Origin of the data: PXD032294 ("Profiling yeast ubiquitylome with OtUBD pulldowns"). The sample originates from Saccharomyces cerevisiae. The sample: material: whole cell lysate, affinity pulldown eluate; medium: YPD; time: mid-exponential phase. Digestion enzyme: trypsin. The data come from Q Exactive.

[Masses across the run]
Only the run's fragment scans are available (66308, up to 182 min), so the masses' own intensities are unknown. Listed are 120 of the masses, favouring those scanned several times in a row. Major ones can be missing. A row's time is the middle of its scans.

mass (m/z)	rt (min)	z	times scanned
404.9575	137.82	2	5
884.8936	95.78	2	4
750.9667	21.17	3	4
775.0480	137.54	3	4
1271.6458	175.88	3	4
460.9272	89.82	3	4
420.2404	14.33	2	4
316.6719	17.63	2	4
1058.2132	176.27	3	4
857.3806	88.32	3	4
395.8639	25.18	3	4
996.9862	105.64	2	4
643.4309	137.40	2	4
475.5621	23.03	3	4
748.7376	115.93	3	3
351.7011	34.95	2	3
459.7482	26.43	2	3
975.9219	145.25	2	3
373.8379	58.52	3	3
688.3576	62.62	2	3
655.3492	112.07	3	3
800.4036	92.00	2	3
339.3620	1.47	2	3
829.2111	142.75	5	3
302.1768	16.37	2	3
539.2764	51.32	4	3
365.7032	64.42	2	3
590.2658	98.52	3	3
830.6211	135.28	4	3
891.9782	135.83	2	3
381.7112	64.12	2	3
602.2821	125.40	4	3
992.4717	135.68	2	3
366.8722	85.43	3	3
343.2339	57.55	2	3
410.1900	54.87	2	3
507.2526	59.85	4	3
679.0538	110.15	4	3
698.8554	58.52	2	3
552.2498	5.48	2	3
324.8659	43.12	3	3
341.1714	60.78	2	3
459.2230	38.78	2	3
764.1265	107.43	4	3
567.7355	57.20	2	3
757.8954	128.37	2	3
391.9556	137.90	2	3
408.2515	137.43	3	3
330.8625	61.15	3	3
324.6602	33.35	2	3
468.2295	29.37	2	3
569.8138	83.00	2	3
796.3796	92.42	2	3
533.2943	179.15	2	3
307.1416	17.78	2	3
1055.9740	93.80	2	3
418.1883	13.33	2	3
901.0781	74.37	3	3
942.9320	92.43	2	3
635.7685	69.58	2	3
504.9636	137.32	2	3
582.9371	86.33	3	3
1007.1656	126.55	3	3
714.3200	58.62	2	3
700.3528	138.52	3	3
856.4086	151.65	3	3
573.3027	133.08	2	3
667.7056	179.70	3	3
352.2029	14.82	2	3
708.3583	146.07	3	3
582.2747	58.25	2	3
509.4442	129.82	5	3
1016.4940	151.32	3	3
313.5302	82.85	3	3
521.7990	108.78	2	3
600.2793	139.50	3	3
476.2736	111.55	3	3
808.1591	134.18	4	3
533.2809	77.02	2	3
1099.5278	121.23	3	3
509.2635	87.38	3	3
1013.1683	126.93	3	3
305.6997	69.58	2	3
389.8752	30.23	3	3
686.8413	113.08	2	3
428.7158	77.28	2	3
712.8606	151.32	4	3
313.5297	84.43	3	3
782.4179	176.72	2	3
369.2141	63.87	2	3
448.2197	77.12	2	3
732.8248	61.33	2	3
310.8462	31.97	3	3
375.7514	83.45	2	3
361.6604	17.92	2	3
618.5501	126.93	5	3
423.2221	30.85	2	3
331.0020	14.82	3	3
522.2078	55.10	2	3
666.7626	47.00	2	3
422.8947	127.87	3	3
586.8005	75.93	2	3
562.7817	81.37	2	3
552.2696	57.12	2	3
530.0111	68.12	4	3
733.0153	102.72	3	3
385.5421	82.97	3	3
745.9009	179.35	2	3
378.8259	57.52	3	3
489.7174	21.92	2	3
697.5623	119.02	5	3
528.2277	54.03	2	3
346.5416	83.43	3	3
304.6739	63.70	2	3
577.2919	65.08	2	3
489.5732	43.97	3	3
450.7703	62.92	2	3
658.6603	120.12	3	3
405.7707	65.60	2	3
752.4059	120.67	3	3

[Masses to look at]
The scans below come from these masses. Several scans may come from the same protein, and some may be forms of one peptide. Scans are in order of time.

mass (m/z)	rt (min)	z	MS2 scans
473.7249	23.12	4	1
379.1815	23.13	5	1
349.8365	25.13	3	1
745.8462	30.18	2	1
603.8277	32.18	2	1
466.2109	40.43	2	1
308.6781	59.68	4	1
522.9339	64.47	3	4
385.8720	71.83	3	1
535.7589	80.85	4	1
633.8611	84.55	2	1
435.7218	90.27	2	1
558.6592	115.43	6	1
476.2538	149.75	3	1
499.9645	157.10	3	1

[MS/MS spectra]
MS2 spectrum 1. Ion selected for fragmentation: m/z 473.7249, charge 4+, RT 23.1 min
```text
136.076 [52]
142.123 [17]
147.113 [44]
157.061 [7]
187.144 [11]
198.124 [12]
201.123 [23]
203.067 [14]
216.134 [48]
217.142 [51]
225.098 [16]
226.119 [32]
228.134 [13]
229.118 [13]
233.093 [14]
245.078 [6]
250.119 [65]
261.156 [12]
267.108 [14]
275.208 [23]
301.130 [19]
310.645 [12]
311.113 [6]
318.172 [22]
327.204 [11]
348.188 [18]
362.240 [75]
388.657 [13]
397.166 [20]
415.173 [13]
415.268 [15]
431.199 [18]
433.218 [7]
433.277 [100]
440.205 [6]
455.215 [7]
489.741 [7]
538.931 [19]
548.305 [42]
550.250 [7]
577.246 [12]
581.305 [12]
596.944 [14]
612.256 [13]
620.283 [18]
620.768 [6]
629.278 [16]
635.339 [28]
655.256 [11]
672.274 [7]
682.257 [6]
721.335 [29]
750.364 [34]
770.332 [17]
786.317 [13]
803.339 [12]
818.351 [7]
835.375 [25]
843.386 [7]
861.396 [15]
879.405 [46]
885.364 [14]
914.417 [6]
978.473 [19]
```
Proposed sequence: NYHEQNKVEDSDASKK - very high
Source protein: Cullin-8 (RTT101, P47050)
Labelled peaks: Imm-Y (136.076), y1 (147.113), internal-SK-H2O (198.124), internal-VE-CO (201.123), internal-DS (203.067), internal-SK (216.134), y4++ (217.142), internal-VE (229.118), internal-ED (245.078), a2 (250.119), internal-HE (267.108), y2 (275.208), internal-YH (301.130), y6++ (318.172), y3 (362.240), b3-H2O (397.166), b3 (415.173), y4-H2O (415.268), y8-H2O++ (431.199), y4 (433.277), y8++ (440.205), y9++ (489.741), y14+++ (538.931), y5 (548.305), b10-NH3++ (620.768), b10++ (629.278), y6 (635.339), b5 (672.274), y7 (750.364), b6 (786.317), y8-H2O (861.396), y8 (879.405), b7 (914.417), y9 (978.473)

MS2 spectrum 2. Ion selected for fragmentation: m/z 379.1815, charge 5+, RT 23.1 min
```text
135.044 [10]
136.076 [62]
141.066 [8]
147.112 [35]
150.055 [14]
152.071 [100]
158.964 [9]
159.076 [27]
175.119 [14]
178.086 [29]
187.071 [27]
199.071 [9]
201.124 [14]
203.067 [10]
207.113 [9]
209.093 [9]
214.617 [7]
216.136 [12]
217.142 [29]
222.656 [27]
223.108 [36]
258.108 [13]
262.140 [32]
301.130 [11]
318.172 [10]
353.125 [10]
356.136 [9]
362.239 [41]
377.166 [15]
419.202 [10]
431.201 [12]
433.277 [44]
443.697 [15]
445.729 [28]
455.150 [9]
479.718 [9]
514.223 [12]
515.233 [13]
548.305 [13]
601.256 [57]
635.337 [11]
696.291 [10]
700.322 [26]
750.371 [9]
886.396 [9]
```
The same neutral mass as scan 1, in a different charge state and at about the same time. The peaks in common include that scan's y1, y3, y4, y4++, y5, y6, y6++ and y7.
Proposed sequence: NYHEQNKVEDSDASKK - high
Source protein: Cullin-8 (RTT101, P47050)
Labelled peaks: Imm-Y (136.076), y1 (147.112), y4++ (217.142), y6++ (318.172), y3 (362.239), y8-H2O++ (431.201), y4 (433.277), y5 (548.305), y6 (635.337), y7 (750.371)

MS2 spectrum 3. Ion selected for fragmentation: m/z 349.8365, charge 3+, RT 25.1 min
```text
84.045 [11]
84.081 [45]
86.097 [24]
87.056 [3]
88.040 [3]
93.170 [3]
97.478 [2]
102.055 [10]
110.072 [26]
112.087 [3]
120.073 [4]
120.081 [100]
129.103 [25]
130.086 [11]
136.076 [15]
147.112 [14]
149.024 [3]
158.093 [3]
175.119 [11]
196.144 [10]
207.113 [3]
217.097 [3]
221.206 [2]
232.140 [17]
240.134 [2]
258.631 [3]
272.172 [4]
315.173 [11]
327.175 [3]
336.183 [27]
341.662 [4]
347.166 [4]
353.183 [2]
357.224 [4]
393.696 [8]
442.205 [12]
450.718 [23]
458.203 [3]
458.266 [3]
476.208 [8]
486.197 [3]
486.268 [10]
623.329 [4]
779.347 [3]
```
Proposed sequence: FNDERNPR - very high
Source protein: Cullin-8 (RTT101, P47050)
Labelled peaks: Imm-E-H2O (84.045), Imm-N (87.056), Imm-D (88.040), Imm-E (102.055), Imm-R-NH3 (112.087), Imm-F (120.081), y1-NH3 (158.093), y1 (175.119), y2 (272.172), y5-H2O++ (327.175), y5++ (336.183), y6++ (393.696), y7-NH3++ (442.205), y7++ (450.718)

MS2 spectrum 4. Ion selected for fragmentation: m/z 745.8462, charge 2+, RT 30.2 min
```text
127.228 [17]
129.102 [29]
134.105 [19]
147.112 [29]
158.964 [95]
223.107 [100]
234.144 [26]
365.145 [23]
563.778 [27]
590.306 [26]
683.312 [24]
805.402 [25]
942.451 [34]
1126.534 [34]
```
Proposed sequence: SYNPSHSQPSATSK - high
Source protein: DNA mismatch repair protein MSH6 (MSH6, Q03834)
Labelled peaks: y1-H2O (129.102), y1 (147.112), a2 (223.107), y2 (234.144), b3 (365.145), y11++ (563.778), y6 (590.306), y8 (805.402), y9 (942.451), y11 (1126.534)

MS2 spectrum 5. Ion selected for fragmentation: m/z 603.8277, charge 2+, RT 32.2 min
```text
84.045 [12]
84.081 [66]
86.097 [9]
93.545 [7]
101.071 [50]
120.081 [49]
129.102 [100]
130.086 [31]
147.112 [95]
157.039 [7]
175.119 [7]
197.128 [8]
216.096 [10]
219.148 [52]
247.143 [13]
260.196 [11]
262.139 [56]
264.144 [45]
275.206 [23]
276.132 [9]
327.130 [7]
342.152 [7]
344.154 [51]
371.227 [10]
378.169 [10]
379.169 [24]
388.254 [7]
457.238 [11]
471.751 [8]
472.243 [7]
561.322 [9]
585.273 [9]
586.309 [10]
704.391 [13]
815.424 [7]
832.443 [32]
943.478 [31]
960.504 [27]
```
Proposed sequence: VFQQSNEVKK - very high
Source protein: Cullin-8 (RTT101, P47050)
Labelled peaks: Imm-E-H2O (84.045), Imm-K-NH3 (84.081), Imm-Q (101.071), Imm-F (120.081), y1-H2O (129.102), y1-NH3 (130.086), y1 (147.112), internal-QS (216.096), a2 (219.148), b2 (247.143), y2 (275.206), internal-FQ (276.132), internal-QQS (344.154), y8-H2O++ (471.751), y8-NH3++ (472.243), y6 (704.391), y7-NH3 (815.424), y7 (832.443), y8-NH3 (943.478), y8 (960.504)

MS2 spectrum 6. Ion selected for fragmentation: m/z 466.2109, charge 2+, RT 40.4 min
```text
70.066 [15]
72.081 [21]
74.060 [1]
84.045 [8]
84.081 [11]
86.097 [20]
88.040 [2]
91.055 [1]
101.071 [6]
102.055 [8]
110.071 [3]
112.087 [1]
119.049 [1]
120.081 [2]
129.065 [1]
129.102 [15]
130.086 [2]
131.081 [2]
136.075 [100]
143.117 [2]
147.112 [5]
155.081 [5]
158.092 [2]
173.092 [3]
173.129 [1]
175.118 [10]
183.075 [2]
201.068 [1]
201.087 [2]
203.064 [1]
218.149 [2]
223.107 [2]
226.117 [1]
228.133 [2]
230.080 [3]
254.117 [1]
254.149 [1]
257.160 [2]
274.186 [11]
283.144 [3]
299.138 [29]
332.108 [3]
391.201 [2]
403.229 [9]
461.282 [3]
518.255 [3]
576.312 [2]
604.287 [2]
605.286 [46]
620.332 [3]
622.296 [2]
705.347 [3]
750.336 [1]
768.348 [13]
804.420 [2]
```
Proposed sequence: YYSDEVR - very high
Source protein: DNA mismatch repair protein MSH6 (MSH6, Q03834)
Labelled peaks: Imm-V (72.081), Imm-E-H2O (84.045), Imm-D (88.040), Imm-E (102.055), Imm-R-NH3 (112.087), Imm-Y (136.075), y1-NH3 (158.092), y1 (175.118), internal-SD (203.064), y2-NH3 (257.160), y2 (274.186), a2 (299.138), internal-SDE (332.108), y3 (403.229), y4 (518.255), y5 (605.286), y6-H2O (750.336), y6 (768.348)

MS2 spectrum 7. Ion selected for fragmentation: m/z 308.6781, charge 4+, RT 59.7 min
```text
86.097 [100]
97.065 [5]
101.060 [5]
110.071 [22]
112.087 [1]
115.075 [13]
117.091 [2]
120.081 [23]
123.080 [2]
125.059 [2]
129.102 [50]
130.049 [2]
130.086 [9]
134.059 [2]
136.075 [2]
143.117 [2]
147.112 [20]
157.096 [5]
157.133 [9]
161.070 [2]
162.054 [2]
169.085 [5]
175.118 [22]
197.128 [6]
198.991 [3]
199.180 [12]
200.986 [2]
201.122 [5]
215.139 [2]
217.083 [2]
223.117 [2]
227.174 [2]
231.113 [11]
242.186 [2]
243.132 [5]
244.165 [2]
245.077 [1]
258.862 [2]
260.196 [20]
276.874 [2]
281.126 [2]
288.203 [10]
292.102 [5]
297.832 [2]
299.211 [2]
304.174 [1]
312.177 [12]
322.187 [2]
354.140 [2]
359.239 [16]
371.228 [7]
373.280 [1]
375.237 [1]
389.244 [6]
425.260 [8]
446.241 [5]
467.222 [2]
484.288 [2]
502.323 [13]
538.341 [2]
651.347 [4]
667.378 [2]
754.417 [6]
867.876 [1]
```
Proposed sequence: GVALHSELIHR - very high
Source protein: Probable di- and tripeptidase DUG2 (DUG2, P38149)
Labelled peaks: Imm-L/I (86.097), Imm-H (110.071), Imm-R-NH3 (112.087), a2 (129.102), b2 (157.096), y1 (175.118), internal-LI-CO (199.180), internal-EL-CO (215.139), internal-SE (217.083), internal-LI (227.174), internal-EL (243.132), y7+++ (297.832), p-H2O++++ (304.174), y2 (312.177), internal-ALH (322.187), internal-HSE (354.140), y3 (425.260), y7++ (446.241), internal-LHSE (467.222), y4 (538.341), y6 (754.417)

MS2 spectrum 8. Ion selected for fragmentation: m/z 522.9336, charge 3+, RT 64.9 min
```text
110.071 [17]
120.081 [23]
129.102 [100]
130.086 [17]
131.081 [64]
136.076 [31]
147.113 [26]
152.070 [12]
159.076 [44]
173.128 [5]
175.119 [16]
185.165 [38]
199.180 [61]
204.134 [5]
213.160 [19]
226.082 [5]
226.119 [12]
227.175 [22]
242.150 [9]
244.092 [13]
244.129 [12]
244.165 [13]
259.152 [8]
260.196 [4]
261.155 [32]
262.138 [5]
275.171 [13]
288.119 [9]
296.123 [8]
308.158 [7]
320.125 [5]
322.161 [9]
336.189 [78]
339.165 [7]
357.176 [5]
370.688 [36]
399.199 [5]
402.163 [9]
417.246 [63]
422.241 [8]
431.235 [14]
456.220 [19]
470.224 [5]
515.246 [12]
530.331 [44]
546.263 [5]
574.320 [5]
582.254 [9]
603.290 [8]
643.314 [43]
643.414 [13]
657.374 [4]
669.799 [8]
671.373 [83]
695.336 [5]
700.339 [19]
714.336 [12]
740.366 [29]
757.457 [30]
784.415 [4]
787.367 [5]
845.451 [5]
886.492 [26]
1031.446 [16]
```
Proposed sequence: unknown

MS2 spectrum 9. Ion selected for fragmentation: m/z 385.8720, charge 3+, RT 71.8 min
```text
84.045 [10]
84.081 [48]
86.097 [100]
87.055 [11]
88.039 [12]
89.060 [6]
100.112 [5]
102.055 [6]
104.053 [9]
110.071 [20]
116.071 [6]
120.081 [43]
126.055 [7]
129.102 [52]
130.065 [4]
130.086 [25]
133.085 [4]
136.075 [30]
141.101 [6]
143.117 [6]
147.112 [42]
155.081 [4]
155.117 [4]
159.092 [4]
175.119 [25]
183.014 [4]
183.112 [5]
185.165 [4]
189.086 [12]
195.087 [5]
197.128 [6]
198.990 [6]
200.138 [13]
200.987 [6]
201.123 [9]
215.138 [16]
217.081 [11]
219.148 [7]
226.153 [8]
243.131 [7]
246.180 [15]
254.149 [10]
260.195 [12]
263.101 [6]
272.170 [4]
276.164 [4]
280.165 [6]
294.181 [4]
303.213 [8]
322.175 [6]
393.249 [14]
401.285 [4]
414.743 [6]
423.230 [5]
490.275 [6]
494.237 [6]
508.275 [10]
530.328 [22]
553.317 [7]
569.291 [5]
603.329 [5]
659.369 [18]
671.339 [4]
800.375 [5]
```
Proposed sequence: NIKEYDFVK - very high
Source protein: DNA mismatch repair protein MSH6 (MSH6, Q03834)
Labelled peaks: Imm-E-H2O (84.045), Imm-K-NH3 (84.081), Imm-L/I (86.097), a1 (87.055), Imm-D (88.039), Imm-E (102.055), Imm-F (120.081), y1-H2O (129.102), y1-NH3 (130.086), Imm-Y (136.075), y1 (147.112), y3++ (197.128), a2 (200.138), y2 (246.180), internal-DF (263.101), y3 (393.249), y4 (508.275), y5 (671.339), y6 (800.375)

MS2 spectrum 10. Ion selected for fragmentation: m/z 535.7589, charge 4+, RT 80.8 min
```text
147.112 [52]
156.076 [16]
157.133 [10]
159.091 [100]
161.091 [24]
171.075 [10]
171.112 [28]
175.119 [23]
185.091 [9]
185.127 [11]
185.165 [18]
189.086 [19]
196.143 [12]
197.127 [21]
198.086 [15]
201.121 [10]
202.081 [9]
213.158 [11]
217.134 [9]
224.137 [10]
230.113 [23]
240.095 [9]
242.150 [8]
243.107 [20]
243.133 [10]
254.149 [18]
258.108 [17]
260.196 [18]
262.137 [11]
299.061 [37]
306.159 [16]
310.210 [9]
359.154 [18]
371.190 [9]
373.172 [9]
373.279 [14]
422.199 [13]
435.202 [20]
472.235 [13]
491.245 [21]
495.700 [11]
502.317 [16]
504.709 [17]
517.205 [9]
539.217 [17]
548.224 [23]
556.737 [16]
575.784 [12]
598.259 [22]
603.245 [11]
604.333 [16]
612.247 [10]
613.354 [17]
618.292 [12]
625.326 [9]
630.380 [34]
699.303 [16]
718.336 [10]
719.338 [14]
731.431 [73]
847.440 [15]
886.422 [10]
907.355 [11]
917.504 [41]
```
Proposed sequence: TSSAHHEGSNSQWTQELLK - very high
Source protein: Cullin-8 (RTT101, P47050)
Labelled peaks: y1 (147.112), Imm-W (159.091), a2 (161.091), b2-H2O (171.075), b2 (189.086), internal-SN (202.081), internal-TQ (230.113), internal-EL (243.133), b3-H2O (258.108), y2 (260.196), internal-TQE (359.154), internal-QEL (371.190), y3 (373.279), internal-TQEL (472.235), b10-H2O++ (495.700), y4 (502.317), b10++ (504.709), b11-H2O++ (539.217), b11++ (548.224), b12-H2O++ (603.245), b12++ (612.247), y5-NH3 (613.354), y5 (630.380), y6 (731.431), y7 (917.504)

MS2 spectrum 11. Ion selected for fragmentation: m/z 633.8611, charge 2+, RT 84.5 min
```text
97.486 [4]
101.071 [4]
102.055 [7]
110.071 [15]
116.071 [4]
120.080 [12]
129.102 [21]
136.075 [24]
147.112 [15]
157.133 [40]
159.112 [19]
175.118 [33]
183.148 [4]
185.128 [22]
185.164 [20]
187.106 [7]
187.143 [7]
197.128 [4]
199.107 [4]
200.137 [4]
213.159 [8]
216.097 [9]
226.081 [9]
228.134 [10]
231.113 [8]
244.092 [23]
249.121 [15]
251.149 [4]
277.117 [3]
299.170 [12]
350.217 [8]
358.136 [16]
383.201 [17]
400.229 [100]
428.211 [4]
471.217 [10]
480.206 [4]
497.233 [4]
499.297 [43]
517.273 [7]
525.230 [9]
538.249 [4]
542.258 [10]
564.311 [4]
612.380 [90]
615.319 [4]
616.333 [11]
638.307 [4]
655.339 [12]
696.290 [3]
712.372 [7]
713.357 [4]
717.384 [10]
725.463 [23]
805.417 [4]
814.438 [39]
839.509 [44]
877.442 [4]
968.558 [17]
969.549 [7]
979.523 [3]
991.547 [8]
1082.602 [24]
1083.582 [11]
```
Proposed sequence: AINENIIVPQR - very high
Source protein: DNA mismatch repair protein MSH6 (MSH6, Q03834)
Labelled peaks: Imm-Q (101.071), Imm-E (102.055), a2 (157.133), y1 (175.118), b2 (185.128), internal-IV-CO (185.164), internal-VP (197.128), internal-IN-CO (200.137), internal-IV (213.159), internal-NE-CO (216.097), internal-NE-H2O (226.081), internal-IN (228.134), internal-NE (244.092), b3 (299.170), internal-NEN (358.136), y3-NH3 (383.201), y3 (400.229), b4 (428.211), internal-INEN (471.217), y4 (499.297), b5-NH3 (525.230), b5 (542.258), y5 (612.380), b6-NH3 (638.307), b6 (655.339), y6 (725.463), y7 (839.509), y8 (968.558)

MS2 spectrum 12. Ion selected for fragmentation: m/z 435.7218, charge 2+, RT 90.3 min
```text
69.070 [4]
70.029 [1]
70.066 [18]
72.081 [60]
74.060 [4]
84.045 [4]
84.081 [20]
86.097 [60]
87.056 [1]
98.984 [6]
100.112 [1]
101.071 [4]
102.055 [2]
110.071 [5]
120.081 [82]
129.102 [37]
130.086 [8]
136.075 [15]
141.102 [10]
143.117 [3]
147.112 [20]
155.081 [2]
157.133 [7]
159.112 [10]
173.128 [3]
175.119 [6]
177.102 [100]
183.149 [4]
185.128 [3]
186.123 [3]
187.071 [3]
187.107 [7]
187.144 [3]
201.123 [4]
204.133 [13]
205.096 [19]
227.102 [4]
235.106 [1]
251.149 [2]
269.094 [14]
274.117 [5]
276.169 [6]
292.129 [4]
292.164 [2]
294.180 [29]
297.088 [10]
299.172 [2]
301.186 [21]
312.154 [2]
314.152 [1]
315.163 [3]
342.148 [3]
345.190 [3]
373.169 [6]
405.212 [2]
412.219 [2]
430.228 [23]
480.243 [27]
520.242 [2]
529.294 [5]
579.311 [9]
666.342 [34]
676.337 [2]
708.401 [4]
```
Proposed sequence: GFSVGEFK - very high
Source protein: Cullin-8 (RTT101, P47050)
Labelled peaks: Imm-V (72.081), Imm-E-H2O (84.045), Imm-K-NH3 (84.081), Imm-E (102.055), Imm-F (120.081), y1-H2O (129.102), y1-NH3 (130.086), y1 (147.112), internal-SV-CO (159.112), a2 (177.102), internal-GE (187.071), internal-SV (187.107), b2 (205.096), internal-FS (235.106), b3-H2O (274.117), y2-H2O (276.169), b3 (292.129), y2 (294.180), internal-SVGE (373.169), y3-H2O (405.212), y4 (480.243), y5 (579.311), y6 (666.342)

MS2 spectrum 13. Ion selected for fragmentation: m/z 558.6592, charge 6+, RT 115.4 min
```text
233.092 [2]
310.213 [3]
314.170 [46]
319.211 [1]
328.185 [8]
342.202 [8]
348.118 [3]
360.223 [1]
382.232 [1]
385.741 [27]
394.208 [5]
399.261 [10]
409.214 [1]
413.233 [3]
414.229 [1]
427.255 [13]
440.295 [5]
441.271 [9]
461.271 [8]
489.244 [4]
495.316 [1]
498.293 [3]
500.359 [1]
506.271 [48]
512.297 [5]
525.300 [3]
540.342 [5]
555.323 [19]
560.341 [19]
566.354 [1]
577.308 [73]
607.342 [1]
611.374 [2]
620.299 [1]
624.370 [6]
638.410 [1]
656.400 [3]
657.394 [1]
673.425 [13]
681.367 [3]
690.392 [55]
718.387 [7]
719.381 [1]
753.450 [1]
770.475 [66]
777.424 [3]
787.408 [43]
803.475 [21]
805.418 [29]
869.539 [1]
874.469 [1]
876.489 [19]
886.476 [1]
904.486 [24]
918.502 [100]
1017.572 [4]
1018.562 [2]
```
Proposed sequence: no reliable match

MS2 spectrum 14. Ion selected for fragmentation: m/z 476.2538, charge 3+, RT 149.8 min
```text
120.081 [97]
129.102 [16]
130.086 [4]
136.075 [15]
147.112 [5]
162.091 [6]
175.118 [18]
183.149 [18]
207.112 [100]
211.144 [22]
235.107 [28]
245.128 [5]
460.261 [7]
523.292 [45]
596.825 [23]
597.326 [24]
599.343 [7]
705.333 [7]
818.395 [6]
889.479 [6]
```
Proposed sequence: SFFPLIFDRER - high
Source protein: Cullin-8 (RTT101, P47050)
Labelled peaks: Imm-F (120.081), y1 (175.118), internal-PL-CO (183.149), a2 (207.112), internal-PL (211.144), b2 (235.107), internal-FP (245.128), y3 (460.261), y8++ (523.292), y9++ (596.825), y9++ iso1 (597.326), y5-NH3 (705.333)

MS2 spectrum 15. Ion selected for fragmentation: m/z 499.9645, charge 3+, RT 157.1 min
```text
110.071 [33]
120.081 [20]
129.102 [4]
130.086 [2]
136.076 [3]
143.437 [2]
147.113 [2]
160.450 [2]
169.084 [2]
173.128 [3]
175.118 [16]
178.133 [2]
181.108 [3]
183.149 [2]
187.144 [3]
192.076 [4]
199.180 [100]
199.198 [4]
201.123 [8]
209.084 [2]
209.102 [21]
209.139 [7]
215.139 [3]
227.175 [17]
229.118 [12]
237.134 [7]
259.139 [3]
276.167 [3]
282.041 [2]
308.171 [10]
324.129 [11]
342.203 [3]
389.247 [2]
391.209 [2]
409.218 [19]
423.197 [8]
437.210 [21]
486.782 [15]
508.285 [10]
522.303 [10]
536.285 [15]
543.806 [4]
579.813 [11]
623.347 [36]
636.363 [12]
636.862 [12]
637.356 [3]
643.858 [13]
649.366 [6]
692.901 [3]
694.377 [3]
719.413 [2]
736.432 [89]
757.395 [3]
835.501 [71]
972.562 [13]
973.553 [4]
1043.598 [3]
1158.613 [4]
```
Proposed sequence: LIIDAHVLSFLTR - very high
Source protein: Cullin-8 (RTT101, P47050)
Labelled peaks: Imm-H (110.071), Imm-F (120.081), internal-LS-CO (173.128), y1 (175.118), internal-AH-CO (181.108), internal-LT-CO (187.144), a2 (199.180), internal-LS (201.123), internal-AH (209.102), internal-HV-CO (209.139), internal-LT (215.139), b2 (227.175), internal-ID (229.118), internal-HV (237.134), y2-NH3 (259.139), y2 (276.167), internal-AHV (308.171), internal-DAH (324.129), internal-IID (342.203), y3 (389.247), internal-DAHV (423.197), internal-IDAH (437.210), y8++ (486.782), y9++ (522.303), y10++ (579.813), y5 (623.347), y11++ (636.363), y11++ iso1 (636.862), y12++ (692.901), y6-NH3 (719.413), y6 (736.432), y7 (835.501), y8 (972.562), y9 (1043.598), y10 (1158.613)

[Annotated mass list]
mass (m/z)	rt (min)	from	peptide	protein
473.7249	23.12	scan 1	NYHEQNKVEDSDASKK	RTT101
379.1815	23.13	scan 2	NYHEQNKVEDSDASKK	RTT101
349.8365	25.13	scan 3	FNDERNPR	RTT101
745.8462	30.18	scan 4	SYNPSHSQPSATSK	MSH6
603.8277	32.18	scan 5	VFQQSNEVKK	RTT101
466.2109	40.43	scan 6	YYSDEVR	MSH6
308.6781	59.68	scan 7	GVALHSELIHR	DUG2
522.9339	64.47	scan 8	no label	-
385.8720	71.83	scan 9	NIKEYDFVK	MSH6
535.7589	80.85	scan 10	TSSAHHEGSNSQWTQELLK	RTT101
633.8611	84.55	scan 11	AINENIIVPQR	MSH6
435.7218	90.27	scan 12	GFSVGEFK	RTT101
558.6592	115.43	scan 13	no label	-
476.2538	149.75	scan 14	SFFPLIFDRER	RTT101
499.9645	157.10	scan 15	LIIDAHVLSFLTR	RTT101

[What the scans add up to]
- Scans 1, 2, 3, 5, 10, 12, 14 and 15: 7 peptides of Cullin-8 (RTT101, P47050). These scans cover residues 32-39, 136-148, 588-598, 602-611, 629-644, 765-783 and 812-819 of its 842 residues.
- Scans 4, 6, 9 and 11: 4 peptides of DNA mismatch repair protein MSH6 (MSH6, Q03834). These scans cover residues 252-265, 601-609, 769-779 and 853-859 of its 1242 residues.